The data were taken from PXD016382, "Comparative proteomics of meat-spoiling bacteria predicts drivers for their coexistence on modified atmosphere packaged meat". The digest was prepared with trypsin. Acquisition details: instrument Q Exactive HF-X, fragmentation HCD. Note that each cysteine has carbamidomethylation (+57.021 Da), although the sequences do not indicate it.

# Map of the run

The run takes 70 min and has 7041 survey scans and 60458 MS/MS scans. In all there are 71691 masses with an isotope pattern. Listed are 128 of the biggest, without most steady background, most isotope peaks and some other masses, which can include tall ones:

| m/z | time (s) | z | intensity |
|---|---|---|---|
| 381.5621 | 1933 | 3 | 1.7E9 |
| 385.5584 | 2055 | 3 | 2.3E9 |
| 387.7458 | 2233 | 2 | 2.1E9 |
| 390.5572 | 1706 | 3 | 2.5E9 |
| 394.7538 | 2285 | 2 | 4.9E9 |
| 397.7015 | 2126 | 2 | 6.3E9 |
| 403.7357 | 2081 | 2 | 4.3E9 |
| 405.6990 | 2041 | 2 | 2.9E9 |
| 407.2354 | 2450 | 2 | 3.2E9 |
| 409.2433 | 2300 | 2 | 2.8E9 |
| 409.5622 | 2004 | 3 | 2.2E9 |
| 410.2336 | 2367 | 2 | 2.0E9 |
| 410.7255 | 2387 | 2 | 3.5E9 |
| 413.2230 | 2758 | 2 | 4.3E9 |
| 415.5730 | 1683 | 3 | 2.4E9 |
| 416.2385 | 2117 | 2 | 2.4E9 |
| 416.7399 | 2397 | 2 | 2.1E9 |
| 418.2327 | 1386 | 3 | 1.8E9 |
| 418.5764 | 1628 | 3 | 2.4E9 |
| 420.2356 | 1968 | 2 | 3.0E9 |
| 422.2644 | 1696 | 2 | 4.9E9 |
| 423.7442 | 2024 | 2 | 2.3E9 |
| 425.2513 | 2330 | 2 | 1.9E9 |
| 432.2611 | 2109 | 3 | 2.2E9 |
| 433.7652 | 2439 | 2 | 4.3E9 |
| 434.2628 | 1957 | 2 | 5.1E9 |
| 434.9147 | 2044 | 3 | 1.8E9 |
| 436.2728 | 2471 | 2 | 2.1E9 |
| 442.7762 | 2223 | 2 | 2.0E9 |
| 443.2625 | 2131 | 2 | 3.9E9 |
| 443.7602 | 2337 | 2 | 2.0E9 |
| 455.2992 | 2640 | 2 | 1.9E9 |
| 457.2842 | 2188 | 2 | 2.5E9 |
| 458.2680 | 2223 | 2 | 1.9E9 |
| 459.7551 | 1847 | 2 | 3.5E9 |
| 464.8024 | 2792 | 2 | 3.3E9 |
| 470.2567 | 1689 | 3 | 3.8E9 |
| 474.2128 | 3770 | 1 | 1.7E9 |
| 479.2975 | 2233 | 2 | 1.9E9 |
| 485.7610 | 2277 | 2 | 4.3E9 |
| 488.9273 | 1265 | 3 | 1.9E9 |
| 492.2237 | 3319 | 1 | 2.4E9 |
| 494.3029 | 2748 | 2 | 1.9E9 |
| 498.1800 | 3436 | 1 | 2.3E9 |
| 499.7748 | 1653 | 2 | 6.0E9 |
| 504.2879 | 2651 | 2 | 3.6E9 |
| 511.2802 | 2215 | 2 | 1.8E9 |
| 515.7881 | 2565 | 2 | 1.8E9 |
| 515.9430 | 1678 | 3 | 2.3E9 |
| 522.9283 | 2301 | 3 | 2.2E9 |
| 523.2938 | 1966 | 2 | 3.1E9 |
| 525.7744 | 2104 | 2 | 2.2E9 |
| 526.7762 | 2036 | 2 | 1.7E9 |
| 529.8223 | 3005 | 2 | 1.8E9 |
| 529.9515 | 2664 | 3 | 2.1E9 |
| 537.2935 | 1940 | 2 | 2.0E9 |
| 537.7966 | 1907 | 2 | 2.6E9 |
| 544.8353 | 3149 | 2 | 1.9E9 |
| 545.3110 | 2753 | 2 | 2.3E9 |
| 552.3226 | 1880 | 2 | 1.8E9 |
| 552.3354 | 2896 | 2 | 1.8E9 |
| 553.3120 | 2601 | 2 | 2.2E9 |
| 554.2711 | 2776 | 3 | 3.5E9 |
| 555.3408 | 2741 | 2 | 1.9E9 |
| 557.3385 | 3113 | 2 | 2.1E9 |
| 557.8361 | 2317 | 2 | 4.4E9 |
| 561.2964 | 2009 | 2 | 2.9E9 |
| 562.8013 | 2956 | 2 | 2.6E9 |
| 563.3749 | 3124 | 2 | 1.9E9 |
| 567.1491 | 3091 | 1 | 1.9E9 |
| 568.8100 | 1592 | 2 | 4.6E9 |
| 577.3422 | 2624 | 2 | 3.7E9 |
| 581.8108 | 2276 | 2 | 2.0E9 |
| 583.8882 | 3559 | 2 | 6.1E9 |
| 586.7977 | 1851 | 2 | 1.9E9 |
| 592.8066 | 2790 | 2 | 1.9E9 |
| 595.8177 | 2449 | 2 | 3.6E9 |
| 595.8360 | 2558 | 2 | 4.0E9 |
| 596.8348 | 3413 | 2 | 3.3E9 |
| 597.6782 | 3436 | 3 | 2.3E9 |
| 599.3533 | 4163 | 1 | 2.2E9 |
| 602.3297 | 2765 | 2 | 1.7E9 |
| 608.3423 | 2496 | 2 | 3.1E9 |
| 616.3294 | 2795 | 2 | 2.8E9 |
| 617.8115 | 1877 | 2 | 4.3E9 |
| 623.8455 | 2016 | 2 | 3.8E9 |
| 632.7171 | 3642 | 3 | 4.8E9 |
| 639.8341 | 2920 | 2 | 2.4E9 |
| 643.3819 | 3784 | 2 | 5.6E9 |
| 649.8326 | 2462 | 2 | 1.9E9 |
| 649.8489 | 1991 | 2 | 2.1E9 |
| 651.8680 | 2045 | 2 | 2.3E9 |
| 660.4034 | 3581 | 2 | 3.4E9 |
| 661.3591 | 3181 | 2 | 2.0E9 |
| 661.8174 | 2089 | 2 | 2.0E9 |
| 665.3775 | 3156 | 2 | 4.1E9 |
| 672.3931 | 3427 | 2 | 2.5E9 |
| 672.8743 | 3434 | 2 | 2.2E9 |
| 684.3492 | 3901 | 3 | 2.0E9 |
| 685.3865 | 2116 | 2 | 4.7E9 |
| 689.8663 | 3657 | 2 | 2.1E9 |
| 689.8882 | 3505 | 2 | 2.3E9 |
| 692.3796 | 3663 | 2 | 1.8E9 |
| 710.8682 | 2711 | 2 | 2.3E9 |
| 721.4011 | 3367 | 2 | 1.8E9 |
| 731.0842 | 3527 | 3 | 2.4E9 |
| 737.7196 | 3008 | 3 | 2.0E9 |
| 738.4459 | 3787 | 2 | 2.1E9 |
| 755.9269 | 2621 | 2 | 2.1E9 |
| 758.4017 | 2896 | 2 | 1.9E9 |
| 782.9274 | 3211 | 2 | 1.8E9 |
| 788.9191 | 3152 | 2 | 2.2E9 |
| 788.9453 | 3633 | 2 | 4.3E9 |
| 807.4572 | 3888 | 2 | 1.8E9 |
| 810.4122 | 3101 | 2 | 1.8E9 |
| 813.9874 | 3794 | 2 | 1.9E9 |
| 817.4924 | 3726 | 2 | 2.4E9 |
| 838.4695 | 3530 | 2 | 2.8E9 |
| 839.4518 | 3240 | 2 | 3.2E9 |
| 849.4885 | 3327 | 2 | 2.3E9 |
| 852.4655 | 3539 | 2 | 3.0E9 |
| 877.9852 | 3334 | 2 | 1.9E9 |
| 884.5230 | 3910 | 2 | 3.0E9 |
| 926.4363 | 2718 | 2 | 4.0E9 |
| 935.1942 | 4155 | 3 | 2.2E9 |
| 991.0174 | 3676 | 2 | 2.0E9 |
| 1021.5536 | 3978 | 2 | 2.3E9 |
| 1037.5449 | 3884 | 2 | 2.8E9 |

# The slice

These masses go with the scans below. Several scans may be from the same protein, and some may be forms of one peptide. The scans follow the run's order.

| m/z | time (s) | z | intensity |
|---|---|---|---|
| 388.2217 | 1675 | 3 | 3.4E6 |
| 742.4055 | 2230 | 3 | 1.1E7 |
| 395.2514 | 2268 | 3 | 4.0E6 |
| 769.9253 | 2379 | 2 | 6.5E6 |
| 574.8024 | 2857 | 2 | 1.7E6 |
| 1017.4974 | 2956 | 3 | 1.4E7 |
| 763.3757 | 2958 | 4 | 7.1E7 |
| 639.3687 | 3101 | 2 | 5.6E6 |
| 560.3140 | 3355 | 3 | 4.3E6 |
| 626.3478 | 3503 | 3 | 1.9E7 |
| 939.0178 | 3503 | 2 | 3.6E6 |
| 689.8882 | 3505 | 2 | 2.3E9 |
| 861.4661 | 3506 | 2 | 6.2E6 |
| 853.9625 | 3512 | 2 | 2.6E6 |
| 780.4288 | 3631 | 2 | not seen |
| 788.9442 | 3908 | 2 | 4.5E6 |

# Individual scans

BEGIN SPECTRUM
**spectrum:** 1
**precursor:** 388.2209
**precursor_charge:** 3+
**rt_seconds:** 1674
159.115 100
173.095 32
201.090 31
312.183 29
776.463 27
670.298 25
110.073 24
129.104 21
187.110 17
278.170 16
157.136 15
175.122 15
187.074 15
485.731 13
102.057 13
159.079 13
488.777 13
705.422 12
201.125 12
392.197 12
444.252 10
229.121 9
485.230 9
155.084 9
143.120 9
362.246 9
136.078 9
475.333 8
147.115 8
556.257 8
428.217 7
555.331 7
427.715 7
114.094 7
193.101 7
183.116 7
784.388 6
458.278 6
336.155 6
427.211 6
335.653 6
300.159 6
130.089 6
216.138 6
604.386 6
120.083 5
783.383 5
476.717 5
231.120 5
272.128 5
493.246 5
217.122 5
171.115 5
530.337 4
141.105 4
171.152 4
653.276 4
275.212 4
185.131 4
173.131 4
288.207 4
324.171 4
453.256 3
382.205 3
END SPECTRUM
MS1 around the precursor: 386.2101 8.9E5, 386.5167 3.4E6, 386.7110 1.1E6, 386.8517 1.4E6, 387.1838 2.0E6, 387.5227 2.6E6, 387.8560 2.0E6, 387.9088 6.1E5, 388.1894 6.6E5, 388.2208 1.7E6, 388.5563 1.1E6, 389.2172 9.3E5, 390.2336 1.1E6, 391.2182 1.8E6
First choice: SVAEATELSKK
Confidence: very high
From: HU family DNA-binding protein (hbs, A0A1D2JWY2)
Fragment ions: 147.115 [y1]; 275.212 [y2]; 362.246 [y3]; 475.333 [y4]; 705.422 [y6]; 776.463 [y7]; 453.256 [y8++]; 488.777 [y9++]; 187.110 [b2]; 129.104 [y1-H2O]; 130.089 [y1-NH3]; 444.252 [y8-H2O++]; 159.115 [a2]; 272.128 [internal-AEA]; 300.159 [internal-VAE]; 102.057 [imm(E)]

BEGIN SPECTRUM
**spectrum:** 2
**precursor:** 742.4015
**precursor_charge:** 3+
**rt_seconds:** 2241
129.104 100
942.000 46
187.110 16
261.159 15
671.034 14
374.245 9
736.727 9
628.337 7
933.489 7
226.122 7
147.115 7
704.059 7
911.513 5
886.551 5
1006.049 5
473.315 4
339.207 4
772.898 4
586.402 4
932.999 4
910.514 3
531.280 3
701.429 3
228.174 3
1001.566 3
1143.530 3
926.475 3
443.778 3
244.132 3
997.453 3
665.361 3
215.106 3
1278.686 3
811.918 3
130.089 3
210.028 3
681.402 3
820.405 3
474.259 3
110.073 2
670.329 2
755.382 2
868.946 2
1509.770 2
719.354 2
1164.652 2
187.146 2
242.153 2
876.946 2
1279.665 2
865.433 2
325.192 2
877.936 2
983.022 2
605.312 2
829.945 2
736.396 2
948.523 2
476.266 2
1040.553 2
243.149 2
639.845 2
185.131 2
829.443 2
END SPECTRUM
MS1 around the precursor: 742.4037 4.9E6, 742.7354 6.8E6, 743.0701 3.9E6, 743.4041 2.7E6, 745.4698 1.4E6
First choice: DVKPQIHENYDGKDIVLNK
Confidence: very high
From: Peptidase T (pepT, A0A1D2LGF3)
Fragment ions: 147.115 [y1]; 261.159 [y2]; 374.245 [y3]; 473.315 [y4]; 586.402 [y5]; 701.429 [y6]; 886.551 [y8]; 443.778 [y8++]; 1164.652 [y10]; 1278.686 [y11]; 639.845 [y11++]; 772.898 [y13++]; 829.443 [y14++]; 942.000 [y16++]; 628.337 [y16+++]; 1006.049 [y17++]; 671.034 [y17+++]; 704.059 [y18+++]; 215.106 [b2]; 681.402 [b6]; 474.259 [b8++]; 531.280 [b9++]; 670.329 [b11++]; 820.405 [b14++]; 876.946 [b15++]; 926.475 [b16++]; 983.022 [b17++]; 129.104 [y1-H2O]; 130.089 [y1-NH3]; 243.149 [y2-H2O]; 244.132 [y2-NH3]; 932.999 [y16-H2O++]; 933.489 [y16-NH3++]; 325.192 [b3-H2O]; 187.110 [a2]; 736.396 [precursor-H2O+++]; 736.727 [precursor-NH3+++]; 226.122 [internal-PQ]; 228.174 [internal-VK]; 242.153 [internal-QI]; 339.207 [internal-PQI]; 476.266 [internal-PQIH]; 605.312 [internal-PQIHE]; 719.354 [internal-PQIHEN]; 110.073 [imm(H)]; 829.945 [y14++ iso1]

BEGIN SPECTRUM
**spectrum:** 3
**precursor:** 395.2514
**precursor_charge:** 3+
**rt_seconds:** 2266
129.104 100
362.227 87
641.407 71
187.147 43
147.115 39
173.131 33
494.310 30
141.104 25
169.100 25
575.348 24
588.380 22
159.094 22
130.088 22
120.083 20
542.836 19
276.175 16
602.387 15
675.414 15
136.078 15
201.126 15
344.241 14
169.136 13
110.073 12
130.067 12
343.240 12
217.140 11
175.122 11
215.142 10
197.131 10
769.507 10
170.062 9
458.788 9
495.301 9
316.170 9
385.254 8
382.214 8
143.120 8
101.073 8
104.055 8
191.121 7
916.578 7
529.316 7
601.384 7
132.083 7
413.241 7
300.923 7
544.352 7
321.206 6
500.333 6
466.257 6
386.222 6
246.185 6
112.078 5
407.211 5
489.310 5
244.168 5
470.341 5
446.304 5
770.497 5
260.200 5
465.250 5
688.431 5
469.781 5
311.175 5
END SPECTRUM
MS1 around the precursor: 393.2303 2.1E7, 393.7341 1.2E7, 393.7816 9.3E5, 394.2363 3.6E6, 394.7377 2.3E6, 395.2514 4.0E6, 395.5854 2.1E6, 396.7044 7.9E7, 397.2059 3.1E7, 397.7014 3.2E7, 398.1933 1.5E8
First choice: VPAFKPGK[+27.9949]ALK
Confidence: high
From: HU family DNA-binding protein (hbs, A0A1D2JWY2)
Fragment ions: 147.115 [y1]; 260.200 [y2]; 244.168 [y4++]; 544.352 [y5]; 641.407 [y6]; 321.206 [y6++]; 769.507 [y7]; 385.254 [y7++]; 916.578 [y8]; 458.788 [y8++]; 494.310 [y9++]; 542.836 [y10++]; 362.227 [y10+++]; 197.131 [b2]; 129.104 [y1-H2O]; 130.088 [y1-NH3]; 169.136 [a2]; 311.175 [internal-PGK[+27.9949]]; 316.170 [internal-PAF]; 382.214 [internal-PGK[+27.9949]A]; 495.301 [internal-PGK[+27.9949]AL]; 120.083 [imm(F)]

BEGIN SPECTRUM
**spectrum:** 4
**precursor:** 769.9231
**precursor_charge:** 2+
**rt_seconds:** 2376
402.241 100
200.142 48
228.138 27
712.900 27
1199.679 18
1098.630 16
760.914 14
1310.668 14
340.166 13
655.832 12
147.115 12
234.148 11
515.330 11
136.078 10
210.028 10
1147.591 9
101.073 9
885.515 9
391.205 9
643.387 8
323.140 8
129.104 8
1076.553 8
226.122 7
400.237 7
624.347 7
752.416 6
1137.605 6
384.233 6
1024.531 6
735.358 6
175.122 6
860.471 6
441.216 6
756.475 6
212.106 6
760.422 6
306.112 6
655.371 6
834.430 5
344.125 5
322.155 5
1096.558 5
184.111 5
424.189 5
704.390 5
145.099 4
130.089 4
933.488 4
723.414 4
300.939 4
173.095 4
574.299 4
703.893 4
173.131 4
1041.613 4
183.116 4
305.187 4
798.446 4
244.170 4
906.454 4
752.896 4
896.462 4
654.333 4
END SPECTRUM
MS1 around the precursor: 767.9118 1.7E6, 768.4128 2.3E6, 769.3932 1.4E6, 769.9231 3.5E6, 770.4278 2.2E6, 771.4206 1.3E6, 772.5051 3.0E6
First choice: NPQTGK[+27.9949]EIQIPASK
Confidence: high
From: HU family DNA-binding protein (hbs, A0A1D2JWY2)
Fragment ions: 147.115 [y1]; 234.148 [y2]; 305.187 [y3]; 402.241 [y4]; 515.330 [y5]; 643.387 [y6]; 756.475 [y7]; 885.515 [y8]; 1041.613 [y9]; 1098.630 [y10]; 1199.679 [y11]; 712.900 [y13++]; 212.106 [b2]; 340.166 [b3]; 441.216 [b4]; 654.333 [b6]; 896.462 [b8]; 1137.605 [b10]; 129.104 [y1-H2O]; 130.089 [y1-NH3]; 384.233 [y4-H2O]; 655.371 [y12-H2O++]; 703.893 [y13-H2O++]; 704.390 [y13-NH3++]; 322.155 [b3-H2O]; 323.140 [b3-NH3]; 424.189 [b4-NH3]; 184.111 [a2]; 760.914 [precursor-H2O++]; 226.122 [internal-PQ]; 101.073 [imm(Q)]

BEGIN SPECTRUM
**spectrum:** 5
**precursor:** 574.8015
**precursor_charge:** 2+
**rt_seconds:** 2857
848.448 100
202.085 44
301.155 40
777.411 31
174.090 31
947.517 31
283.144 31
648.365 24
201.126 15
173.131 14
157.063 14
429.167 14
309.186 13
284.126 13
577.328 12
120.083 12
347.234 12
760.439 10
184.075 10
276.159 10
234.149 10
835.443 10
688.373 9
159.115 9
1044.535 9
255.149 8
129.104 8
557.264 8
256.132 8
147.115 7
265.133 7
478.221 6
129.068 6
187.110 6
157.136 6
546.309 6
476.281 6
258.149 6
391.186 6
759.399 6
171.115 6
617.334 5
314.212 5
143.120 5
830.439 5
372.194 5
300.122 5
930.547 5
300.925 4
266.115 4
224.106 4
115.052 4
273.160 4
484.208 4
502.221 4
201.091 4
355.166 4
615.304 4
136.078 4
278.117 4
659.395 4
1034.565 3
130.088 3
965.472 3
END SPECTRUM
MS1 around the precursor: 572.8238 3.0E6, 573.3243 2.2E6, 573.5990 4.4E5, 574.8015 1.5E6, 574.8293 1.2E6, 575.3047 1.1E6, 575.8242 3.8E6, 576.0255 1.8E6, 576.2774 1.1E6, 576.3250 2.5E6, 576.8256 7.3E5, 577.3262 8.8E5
First choice: NSVAEATELSK
Confidence: very high
From: HU family DNA-binding protein (hbs, A0A1D2JWY2)
Fragment ions: 147.115 [y1]; 234.149 [y2]; 347.234 [y3]; 476.281 [y4]; 577.328 [y5]; 648.365 [y6]; 777.411 [y7]; 848.448 [y8]; 947.517 [y9]; 202.085 [b2]; 301.155 [b3]; 372.194 [b4]; 129.104 [y1-H2O]; 130.088 [y1-NH3]; 759.399 [y7-H2O]; 830.439 [y8-H2O]; 184.075 [b2-H2O]; 283.144 [b3-H2O]; 284.126 [b3-NH3]; 355.166 [b4-NH3]; 484.208 [b5-NH3]; 174.090 [a2]; 273.160 [a3]; 143.120 [internal-VA-CO]; 159.115 [internal-SV-CO]; 171.115 [internal-VA]; 173.131 [internal-LS-CO]; 187.110 [internal-SV]; 201.091 [internal-AE]; 201.126 [internal-LS]; 258.149 [internal-SVA]

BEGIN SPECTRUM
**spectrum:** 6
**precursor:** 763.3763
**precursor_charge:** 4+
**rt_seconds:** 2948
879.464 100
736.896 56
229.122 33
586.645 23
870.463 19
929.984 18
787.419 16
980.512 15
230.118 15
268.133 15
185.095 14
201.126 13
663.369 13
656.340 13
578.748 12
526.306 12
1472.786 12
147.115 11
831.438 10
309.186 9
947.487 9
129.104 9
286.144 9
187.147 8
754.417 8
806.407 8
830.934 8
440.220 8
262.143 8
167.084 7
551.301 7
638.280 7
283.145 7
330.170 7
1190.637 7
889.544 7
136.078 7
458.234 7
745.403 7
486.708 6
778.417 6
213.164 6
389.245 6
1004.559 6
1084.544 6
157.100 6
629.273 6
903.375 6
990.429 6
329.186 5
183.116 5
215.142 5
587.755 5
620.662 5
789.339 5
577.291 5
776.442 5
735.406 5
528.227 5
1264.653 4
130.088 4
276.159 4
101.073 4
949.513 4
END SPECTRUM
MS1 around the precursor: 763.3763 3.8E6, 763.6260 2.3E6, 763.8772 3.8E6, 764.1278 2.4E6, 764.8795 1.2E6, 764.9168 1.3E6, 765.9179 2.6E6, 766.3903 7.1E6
First choice: IDTQSDENSTTTPSTPGQWDLLHHLEK
Confidence: very high
From: Peptidase T (pepT, A0A1D2LGF3)
Fragment ions: 147.115 [y1]; 276.159 [y2]; 389.245 [y3]; 526.306 [y4]; 663.369 [y5]; 776.442 [y6]; 889.544 [y7]; 1004.559 [y8]; 1190.637 [y9]; 1472.786 [y12]; 736.896 [y12++]; 787.419 [y13++]; 830.934 [y14++]; 879.464 [y15++]; 586.645 [y15+++]; 929.984 [y16++]; 980.512 [y17++]; 229.122 [b2]; 330.170 [b3]; 458.234 [b4]; 789.339 [b7]; 903.375 [b8]; 990.429 [b9]; 129.104 [y1-H2O]; 130.088 [y1-NH3]; 778.417 [y13-H2O++]; 870.463 [y15-H2O++]; 440.220 [b4-H2O]; 201.126 [a2]; 157.100 [internal-PS-CO]; 167.084 [internal-PS-H2O]; 185.095 [internal-PS]; 230.118 [internal-TQ]; 268.133 [internal-TPS-H2O]; 283.145 [internal-PGQ]; 286.144 [internal-TPS]; 101.073 [imm(Q)]; 831.438 [y14++ iso1]

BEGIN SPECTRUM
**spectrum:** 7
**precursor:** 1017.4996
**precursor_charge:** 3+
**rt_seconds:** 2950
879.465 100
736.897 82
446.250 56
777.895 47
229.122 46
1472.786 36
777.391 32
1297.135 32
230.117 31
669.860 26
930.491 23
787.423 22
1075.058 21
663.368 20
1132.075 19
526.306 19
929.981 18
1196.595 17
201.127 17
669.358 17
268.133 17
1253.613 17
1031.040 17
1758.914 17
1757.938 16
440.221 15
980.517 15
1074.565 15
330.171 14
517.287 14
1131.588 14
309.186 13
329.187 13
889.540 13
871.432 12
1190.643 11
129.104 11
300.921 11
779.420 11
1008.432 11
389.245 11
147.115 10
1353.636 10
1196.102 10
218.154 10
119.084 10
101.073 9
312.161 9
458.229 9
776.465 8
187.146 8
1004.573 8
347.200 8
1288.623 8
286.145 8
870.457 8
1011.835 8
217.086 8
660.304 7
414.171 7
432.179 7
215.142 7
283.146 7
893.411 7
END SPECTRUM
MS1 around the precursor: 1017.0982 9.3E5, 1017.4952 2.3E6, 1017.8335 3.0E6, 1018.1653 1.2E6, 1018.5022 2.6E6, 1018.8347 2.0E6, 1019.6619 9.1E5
Same neutral mass as scan 6, at another charge and at about the same time. Shared peaks include that scan's y7, y8, y9, y12, y12++, y13++, y15++ and y17++.
First choice: IDTQSDENSTTTPSTPGQWDLLHHLEK
Confidence: very high
From: Peptidase T (pepT, A0A1D2LGF3)
Fragment ions: 147.115 [y1]; 389.245 [y3]; 526.306 [y4]; 663.368 [y5]; 889.540 [y7]; 1004.573 [y8]; 1190.643 [y9]; 1472.786 [y12]; 736.897 [y12++]; 787.423 [y13++]; 1757.938 [y15]; 879.465 [y15++]; 980.517 [y17++]; 1031.040 [y18++]; 1074.565 [y19++]; 1131.588 [y20++]; 1196.102 [y21++]; 1253.613 [y22++]; 1297.135 [y23++]; 229.122 [b2]; 330.171 [b3]; 458.229 [b4]; 129.104 [y1-H2O]; 870.457 [y15-H2O++]; 1288.623 [y23-NH3++]; 312.161 [b3-H2O]; 440.221 [b4-H2O]; 201.127 [a2]; 217.086 [internal-DT]; 230.117 [internal-TQ]; 268.133 [internal-TPS-H2O]; 283.146 [internal-PGQ]; 286.145 [internal-TPS]; 432.179 [internal-DTQS]; 101.073 [imm(Q)]; 1075.058 [y19++ iso1]; 1196.595 [y21++ iso1]

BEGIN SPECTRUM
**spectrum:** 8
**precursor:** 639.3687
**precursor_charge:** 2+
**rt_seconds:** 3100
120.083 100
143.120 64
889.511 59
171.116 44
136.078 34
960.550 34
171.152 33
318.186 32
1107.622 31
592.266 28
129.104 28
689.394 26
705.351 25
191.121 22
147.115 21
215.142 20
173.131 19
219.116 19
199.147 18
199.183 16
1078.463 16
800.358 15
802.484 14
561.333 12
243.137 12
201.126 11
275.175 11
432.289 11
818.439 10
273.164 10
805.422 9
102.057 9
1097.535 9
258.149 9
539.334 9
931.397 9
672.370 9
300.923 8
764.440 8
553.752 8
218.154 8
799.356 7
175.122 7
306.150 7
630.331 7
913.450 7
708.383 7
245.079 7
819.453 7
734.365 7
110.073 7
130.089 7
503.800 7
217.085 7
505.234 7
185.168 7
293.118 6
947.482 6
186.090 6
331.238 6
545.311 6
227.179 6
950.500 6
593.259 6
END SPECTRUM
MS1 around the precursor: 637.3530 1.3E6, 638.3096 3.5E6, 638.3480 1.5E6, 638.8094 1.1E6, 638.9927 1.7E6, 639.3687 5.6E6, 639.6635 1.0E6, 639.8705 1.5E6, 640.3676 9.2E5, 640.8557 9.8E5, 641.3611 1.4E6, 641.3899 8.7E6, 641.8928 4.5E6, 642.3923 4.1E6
First choice: AVFASIQETLAK
Confidence: very high
From: HU family DNA-binding protein (hbs, A0A1D2JWY2)
Fragment ions: 147.115 [y1]; 218.154 [y2]; 331.238 [y3]; 432.289 [y4]; 561.333 [y5]; 689.394 [y6]; 802.484 [y7]; 889.511 [y8]; 960.550 [y9]; 1107.622 [y10]; 171.116 [b2]; 318.186 [b3]; 129.104 [y1-H2O]; 130.089 [y1-NH3]; 201.126 [y2-NH3]; 672.370 [y6-NH3]; 545.311 [y10-H2O++]; 143.120 [a2]; 191.121 [internal-FA-CO]; 215.142 [internal-TL]; 219.116 [internal-FA]; 306.150 [internal-FAS]; 102.057 [imm(E)]; 120.083 [imm(F)]

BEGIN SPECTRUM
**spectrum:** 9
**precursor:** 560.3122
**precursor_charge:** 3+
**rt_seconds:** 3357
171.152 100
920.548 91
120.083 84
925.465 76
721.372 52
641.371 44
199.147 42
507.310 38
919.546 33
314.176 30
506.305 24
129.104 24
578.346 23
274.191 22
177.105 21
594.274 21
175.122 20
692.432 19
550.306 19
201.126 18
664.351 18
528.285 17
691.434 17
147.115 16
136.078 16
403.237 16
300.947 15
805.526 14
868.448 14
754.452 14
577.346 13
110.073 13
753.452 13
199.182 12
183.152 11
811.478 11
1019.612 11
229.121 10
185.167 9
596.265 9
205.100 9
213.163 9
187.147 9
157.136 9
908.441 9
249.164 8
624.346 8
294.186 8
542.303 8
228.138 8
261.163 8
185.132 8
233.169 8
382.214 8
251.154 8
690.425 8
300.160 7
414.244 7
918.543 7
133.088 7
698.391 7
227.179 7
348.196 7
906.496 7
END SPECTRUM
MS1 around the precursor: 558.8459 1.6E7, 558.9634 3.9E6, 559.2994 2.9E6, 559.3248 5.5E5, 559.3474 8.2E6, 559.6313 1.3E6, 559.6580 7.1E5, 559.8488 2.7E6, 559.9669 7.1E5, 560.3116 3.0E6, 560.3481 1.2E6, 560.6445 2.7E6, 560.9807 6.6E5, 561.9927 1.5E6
First choice: GDKVQLIGFGNFEVR
Confidence: very high
From: HU family DNA-binding protein (hbs, A0A1D2JWY2)
Fragment ions: 175.122 [y1]; 274.191 [y2]; 403.237 [y3]; 550.306 [y4]; 664.351 [y5]; 721.372 [y6]; 868.448 [y7]; 925.465 [y8]; 528.285 [b5]; 641.371 [b6]; 754.452 [b7]; 811.478 [b8]; 908.441 [y8-NH3]; 382.214 [b4-H2O]; 624.346 [b6-NH3]; 120.083 [imm(F)]
Further peaks fit a co-eluting peptide: VVDLLAPYVK, charge 2, m/z 558.85; its peaks: 147.115 [y1]; 199.147 [b2]; 314.176 [b3]; 506.305 [y4]; 577.346 [y5]; 690.425 [y6]; 918.543 [y8]

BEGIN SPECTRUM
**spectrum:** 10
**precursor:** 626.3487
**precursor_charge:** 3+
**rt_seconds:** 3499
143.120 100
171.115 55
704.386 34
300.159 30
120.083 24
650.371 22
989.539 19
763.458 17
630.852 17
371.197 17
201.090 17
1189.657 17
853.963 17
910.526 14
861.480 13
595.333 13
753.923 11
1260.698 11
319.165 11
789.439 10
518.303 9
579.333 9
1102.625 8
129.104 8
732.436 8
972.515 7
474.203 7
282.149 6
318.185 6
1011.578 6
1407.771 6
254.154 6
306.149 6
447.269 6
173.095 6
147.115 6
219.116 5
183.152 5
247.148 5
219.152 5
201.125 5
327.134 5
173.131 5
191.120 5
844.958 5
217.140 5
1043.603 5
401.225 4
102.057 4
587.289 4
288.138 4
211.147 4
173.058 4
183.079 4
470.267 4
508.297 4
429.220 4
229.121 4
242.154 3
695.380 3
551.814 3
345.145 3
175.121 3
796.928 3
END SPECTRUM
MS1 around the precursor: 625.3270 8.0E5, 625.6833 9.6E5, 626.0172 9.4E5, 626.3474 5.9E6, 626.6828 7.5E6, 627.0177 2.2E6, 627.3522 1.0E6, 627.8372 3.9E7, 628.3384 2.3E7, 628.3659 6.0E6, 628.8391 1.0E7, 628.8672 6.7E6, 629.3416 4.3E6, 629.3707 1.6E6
First choice: AVEAVFASIQETLAKGDK
Confidence: very high
From: HU family DNA-binding protein (hbs, A0A1D2JWY2)
Fragment ions: 147.115 [y1]; 319.165 [y3]; 518.303 [y5]; 732.436 [y7]; 861.480 [y8]; 989.539 [y9]; 1102.625 [y10]; 551.814 [y10++]; 1189.657 [y11]; 595.333 [y11++]; 1260.698 [y12]; 630.852 [y12++]; 1407.771 [y13]; 704.386 [y13++]; 753.923 [y14++]; 789.439 [y15++]; 853.963 [y16++]; 171.115 [b2]; 300.159 [b3]; 371.197 [b4]; 470.267 [b5]; 129.104 [y1-H2O]; 972.515 [y9-NH3]; 695.380 [y13-H2O++]; 844.958 [y16-H2O++]; 282.149 [b3-H2O]; 143.120 [a2]; 173.058 [internal-GD]; 173.095 [internal-EA-CO]; 173.131 [internal-SI-CO]; 183.079 [internal-EA-H2O]; 191.120 [internal-FA-CO]; 201.090 [internal-EA]; 201.125 [internal-SI]; 219.116 [internal-FA]; 219.152 [internal-VF-CO]; 229.121 [internal-VE]; 242.154 [internal-IQ]; 247.148 [internal-VF]; 288.138 [internal-FAS-H2O]; 306.149 [internal-FAS]; 318.185 [internal-AVF]; 102.057 [imm(E)]; 120.083 [imm(F)]

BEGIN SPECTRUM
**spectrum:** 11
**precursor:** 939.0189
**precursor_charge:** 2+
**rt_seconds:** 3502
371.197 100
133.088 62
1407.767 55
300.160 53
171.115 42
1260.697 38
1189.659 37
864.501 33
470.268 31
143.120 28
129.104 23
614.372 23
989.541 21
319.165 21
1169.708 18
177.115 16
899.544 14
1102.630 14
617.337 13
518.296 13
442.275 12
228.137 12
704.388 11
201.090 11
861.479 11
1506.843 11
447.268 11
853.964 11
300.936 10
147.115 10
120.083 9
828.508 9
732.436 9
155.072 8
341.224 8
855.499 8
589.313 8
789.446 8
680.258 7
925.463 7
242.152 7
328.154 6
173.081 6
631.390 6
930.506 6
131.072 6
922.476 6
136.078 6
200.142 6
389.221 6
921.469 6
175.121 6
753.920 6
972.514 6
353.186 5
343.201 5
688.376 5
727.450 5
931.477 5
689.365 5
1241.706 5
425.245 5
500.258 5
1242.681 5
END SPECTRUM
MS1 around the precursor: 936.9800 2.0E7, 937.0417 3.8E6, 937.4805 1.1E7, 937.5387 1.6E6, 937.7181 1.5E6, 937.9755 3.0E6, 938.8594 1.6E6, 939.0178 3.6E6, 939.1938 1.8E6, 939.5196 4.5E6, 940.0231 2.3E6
The same neutral mass as scan 10, at another charge and at about the same time. Shared peaks include scan 10's y10, y11, y12, y13, y13++, y14++, y15++ and y16++.
First choice: AVEAVFASIQETLAKGDK
Confidence: very high
From: HU family DNA-binding protein (hbs, A0A1D2JWY2)
Fragment ions: 147.115 [y1]; 319.165 [y3]; 518.296 [y5]; 631.390 [y6]; 732.436 [y7]; 861.479 [y8]; 989.541 [y9]; 1102.630 [y10]; 1189.659 [y11]; 1260.697 [y12]; 1407.767 [y13]; 704.388 [y13++]; 1506.843 [y14]; 753.920 [y14++]; 789.446 [y15++]; 853.964 [y16++]; 171.115 [b2]; 300.160 [b3]; 371.197 [b4]; 470.268 [b5]; 617.337 [b6]; 688.376 [b7]; 129.104 [y1-H2O]; 972.514 [y9-NH3]; 1242.681 [y12-H2O]; 353.186 [b4-H2O]; 143.120 [a2]; 343.201 [a4]; 442.275 [a5]; 930.506 [precursor-NH3++]; 200.142 [internal-AK]; 201.090 [internal-EA]; 242.152 [internal-IQ]; 389.221 [internal-AVFA]; 120.083 [imm(F)]

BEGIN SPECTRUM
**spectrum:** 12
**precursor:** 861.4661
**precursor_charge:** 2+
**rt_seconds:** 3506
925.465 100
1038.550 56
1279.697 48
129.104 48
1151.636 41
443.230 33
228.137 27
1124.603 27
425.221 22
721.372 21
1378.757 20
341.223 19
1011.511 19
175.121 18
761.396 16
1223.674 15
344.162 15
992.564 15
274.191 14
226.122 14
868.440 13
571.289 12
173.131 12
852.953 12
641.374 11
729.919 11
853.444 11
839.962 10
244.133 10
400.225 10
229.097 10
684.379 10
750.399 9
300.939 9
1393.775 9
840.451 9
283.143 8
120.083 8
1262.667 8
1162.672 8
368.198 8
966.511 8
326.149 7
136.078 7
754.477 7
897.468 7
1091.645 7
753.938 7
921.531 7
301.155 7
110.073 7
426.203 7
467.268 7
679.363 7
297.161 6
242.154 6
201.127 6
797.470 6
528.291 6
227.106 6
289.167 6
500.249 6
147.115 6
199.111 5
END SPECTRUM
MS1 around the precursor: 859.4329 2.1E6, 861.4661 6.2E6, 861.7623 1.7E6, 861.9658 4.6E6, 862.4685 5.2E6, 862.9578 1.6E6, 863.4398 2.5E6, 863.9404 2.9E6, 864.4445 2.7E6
Compared with scan 9, this peptide measures about 43.00 Da heavier. Recurring here: scan 9's y1, y2, y6, y7 and y8. Shifted by that mass: scan 9's b5 to 571.289, b6 to 684.379.
First choice: [+43.0058]-GDKVQLIGFGNFEVR
Confidence: high
From: HU family DNA-binding protein (hbs, A0A1D2JWY2)
Fragment ions: 175.121 [y1]; 274.191 [y2]; 721.372 [y6]; 868.440 [y7]; 925.465 [y8]; 1038.550 [y9]; 1151.636 [y10]; 1279.697 [y11]; 1378.757 [y12]; 753.938 [y13++]; 344.162 [b3]; 443.230 [b4]; 571.289 [b5]; 684.379 [b6]; 1262.667 [y11-NH3]; 326.149 [b3-H2O]; 425.221 [b4-H2O]; 426.203 [b4-NH3]; 852.953 [precursor-NH3++]; 228.137 [internal-VQ]; 242.154 [internal-QL]; 244.133 [internal-DK]; 341.223 [internal-VQL]; 120.083 [imm(F)]

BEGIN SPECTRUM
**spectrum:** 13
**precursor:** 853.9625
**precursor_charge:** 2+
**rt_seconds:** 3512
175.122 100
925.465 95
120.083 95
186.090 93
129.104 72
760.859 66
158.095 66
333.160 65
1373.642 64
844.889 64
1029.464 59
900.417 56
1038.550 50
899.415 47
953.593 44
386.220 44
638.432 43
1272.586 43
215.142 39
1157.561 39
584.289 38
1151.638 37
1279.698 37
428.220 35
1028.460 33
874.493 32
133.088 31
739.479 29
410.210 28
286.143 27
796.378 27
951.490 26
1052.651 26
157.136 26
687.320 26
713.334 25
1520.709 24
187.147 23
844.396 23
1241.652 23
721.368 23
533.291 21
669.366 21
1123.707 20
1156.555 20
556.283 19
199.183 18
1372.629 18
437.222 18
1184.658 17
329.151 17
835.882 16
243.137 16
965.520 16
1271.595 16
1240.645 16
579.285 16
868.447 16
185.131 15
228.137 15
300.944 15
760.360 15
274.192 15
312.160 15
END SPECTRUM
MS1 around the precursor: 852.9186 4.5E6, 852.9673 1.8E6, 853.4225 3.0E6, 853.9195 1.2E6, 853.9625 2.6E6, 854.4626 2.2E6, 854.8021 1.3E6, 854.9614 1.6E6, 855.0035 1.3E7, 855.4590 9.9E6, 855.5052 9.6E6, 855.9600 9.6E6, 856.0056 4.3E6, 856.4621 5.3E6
Against scan 9, this peptide measures about 28.00 Da heavier. Shared peaks include scan 9's y1, y2, y6, y7 and y8. Moved by the same mass: that scan's b5 to 556.283, b6 to 669.366.
First choice: [+27.9949]-GDKVQLIGFGNFEVR
Confidence: moderate
Other contenders: GDK[+27.9949]VQLIGFGNFEVR (very low)
Positional isomers that this scan does not fully resolve.
From: HU family DNA-binding protein (hbs, A0A1D2JWY2)
Fragment ions, assuming the first: 175.122 [y1]; 274.192 [y2]; 721.368 [y6]; 868.447 [y7]; 925.465 [y8]; 1038.550 [y9]; 1151.638 [y10]; 1279.698 [y11]; 329.151 [b3]; 428.220 [b4]; 556.283 [b5]; 669.366 [b6]; 158.095 [y1-NH3]; 410.210 [b4-H2O]; 120.083 [imm(F)]

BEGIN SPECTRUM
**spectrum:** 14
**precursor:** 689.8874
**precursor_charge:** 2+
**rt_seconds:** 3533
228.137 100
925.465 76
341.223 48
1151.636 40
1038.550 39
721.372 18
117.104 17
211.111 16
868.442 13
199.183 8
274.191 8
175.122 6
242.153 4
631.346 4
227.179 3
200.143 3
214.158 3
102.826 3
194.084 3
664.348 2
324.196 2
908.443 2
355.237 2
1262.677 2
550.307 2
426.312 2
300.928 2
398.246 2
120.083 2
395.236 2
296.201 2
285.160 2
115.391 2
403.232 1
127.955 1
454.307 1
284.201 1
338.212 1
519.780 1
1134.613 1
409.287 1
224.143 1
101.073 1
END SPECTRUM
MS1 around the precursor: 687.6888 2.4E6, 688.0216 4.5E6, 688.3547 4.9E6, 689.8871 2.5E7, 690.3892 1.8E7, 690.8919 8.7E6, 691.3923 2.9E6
Compared with scan 9, the neutral mass is about 300.15 Da lighter. Recurring here: that scan's y1, y2, y3, y4, y5, y6, y7 and y8. Shifted by that mass: scan 9's b5 to 228.137 (b2 here), b6 to 341.223 (b3 here), b7 to 454.307 (b4 here).
First choice: VQLIGFGNFEVR
Confidence: very high
From: HU family DNA-binding protein (hbs, A0A1D2JWY2)
Fragment ions: 175.122 [y1]; 274.191 [y2]; 403.232 [y3]; 550.307 [y4]; 664.348 [y5]; 721.372 [y6]; 868.442 [y7]; 925.465 [y8]; 1038.550 [y9]; 519.780 [y9++]; 1151.636 [y10]; 228.137 [b2]; 341.223 [b3]; 454.307 [b4]; 908.443 [y8-NH3]; 1134.613 [y10-NH3]; 1262.677 [y11-NH3]; 631.346 [y11-H2O++]; 211.111 [b2-NH3]; 324.196 [b3-NH3]; 200.143 [a2]; 426.312 [a4]; 199.183 [internal-LI-CO]; 214.158 [internal-QL-CO]; 227.179 [internal-LI]; 242.153 [internal-QL]; 284.201 [internal-LIG]; 355.237 [internal-QLI]; 101.073 [imm(Q)]; 120.083 [imm(F)]

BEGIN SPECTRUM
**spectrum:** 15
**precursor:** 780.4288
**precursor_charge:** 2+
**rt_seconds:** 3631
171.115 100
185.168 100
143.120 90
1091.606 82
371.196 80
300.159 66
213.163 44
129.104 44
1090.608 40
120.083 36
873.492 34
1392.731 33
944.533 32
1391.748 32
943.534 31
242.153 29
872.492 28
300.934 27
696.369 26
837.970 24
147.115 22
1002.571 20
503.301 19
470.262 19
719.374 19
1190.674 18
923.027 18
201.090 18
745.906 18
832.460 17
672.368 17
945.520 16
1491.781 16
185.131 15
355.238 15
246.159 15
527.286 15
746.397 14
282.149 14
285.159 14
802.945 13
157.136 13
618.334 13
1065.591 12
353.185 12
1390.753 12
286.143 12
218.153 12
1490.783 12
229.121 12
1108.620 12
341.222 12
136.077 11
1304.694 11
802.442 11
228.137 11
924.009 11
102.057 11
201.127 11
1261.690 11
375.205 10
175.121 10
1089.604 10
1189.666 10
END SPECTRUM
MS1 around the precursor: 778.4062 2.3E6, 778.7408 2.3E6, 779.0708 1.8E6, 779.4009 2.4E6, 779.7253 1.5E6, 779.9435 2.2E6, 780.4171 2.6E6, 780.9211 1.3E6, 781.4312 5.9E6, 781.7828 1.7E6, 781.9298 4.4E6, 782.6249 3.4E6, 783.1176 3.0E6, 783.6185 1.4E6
Compared with scan 8, the neutral mass is about 282.12 Da heavier. Recurring here: scan 8's b2, y1 and y2.
First choice: AVEAVFASIQ[-17.0265]ETLAK
Confidence: moderate
From: HU family DNA-binding protein (hbs, A0A1D2JWY2), if the peptide is right
Fragment ions: 147.115 [y1]; 218.153 [y2]; 672.368 [y6]; 872.492 [y8]; 943.534 [y9]; 1090.608 [y10]; 1189.666 [y11]; 171.115 [b2]; 300.159 [b3]; 371.196 [b4]; 470.262 [b5]; 129.104 [y1-H2O]; 201.127 [y2-NH3]; 282.149 [b3-H2O]; 353.185 [b4-H2O]; 143.120 [a2]; 102.057 [imm(E)]; 120.083 [imm(F)]; 944.533 [y9 iso1]

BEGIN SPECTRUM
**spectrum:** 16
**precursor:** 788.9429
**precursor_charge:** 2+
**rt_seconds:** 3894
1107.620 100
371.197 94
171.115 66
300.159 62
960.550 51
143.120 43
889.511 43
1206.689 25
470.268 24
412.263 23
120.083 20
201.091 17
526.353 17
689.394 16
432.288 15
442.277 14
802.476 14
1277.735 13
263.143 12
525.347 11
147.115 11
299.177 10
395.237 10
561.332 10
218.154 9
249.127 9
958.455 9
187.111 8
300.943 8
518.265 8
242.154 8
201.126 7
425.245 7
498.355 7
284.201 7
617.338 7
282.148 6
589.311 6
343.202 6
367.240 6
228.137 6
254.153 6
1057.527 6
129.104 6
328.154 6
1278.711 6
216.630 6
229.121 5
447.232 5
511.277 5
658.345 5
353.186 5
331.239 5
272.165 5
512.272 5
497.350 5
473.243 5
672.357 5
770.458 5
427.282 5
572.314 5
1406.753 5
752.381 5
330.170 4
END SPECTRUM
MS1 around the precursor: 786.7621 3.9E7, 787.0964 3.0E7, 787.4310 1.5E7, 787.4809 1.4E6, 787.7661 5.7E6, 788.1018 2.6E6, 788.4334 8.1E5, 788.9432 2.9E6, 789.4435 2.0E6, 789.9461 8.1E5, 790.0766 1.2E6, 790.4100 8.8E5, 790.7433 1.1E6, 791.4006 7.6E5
Against scan 8, this peptide measures about 299.15 Da heavier. Shared peaks include that scan's y3, y4, y5, y6, y7, y8, y9 and y10. Shifted by that mass: that scan's b3 to 617.338 (b6 here).
First choice: AVEAVFASIQETLAK
Confidence: very high
From: HU family DNA-binding protein (hbs, A0A1D2JWY2)
Fragment ions: 147.115 [y1]; 218.154 [y2]; 331.239 [y3]; 432.288 [y4]; 561.332 [y5]; 689.394 [y6]; 802.476 [y7]; 889.511 [y8]; 960.550 [y9]; 1107.620 [y10]; 1206.689 [y11]; 1277.735 [y12]; 171.115 [b2]; 300.159 [b3]; 371.197 [b4]; 470.268 [b5]; 617.338 [b6]; 129.104 [y1-H2O]; 201.126 [y2-NH3]; 282.148 [b3-H2O]; 353.186 [b4-H2O]; 143.120 [a2]; 272.165 [a3]; 343.202 [a4]; 201.091 [internal-EA]; 229.121 [internal-VE]; 242.154 [internal-IQ]; 447.232 [internal-EAVF]; 120.083 [imm(F)]

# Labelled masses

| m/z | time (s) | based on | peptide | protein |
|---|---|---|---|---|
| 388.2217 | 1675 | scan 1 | SVAEATELSKK | hbs |
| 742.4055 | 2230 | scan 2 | DVKPQIHENYDGKDIVLNK | pepT |
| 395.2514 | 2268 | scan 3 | VPAFKPGK[+27.9949]ALK | hbs |
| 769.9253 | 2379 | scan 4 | NPQTGK[+27.9949]EIQIPASK | hbs |
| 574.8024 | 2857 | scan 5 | NSVAEATELSK | hbs |
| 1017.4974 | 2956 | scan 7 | IDTQSDENSTTTPSTPGQWDLLHHLEK | pepT |
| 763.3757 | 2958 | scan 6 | IDTQSDENSTTTPSTPGQWDLLHHLEK | pepT |
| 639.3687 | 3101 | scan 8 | AVFASIQETLAK | hbs |
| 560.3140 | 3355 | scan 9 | GDKVQLIGFGNFEVR | hbs |
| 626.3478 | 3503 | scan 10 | AVEAVFASIQETLAKGDK | hbs |
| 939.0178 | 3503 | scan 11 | AVEAVFASIQETLAKGDK | hbs |
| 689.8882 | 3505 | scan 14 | VQLIGFGNFEVR | hbs |
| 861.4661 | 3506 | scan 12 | [+43.0058]-GDKVQLIGFGNFEVR | hbs |
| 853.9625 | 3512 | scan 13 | [+27.9949]-GDKVQLIGFGNFEVR (site uncertain) | hbs |
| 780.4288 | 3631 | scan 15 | AVEAVFASIQ[-17.0265]ETLAK (uncertain) | hbs, if the peptide is right |
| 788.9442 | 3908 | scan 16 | AVEAVFASIQETLAK | hbs |

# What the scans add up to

- Scans 1, 3, 4, 5, 8, 9, 10, 11, 12, 13, 14 and 16: 9 peptides of HU family DNA-binding protein (hbs, A0A1D2JWY2). These scans cover residues 9-20, 25-54 and 63-87 of its 91 residues. Scan 15 may belong here too.
- Scans 2, 6 and 7: 2 peptides of Peptidase T (pepT, A0A1D2LGF3). These scans cover residues 15-41 and 88-106 of its 406 residues.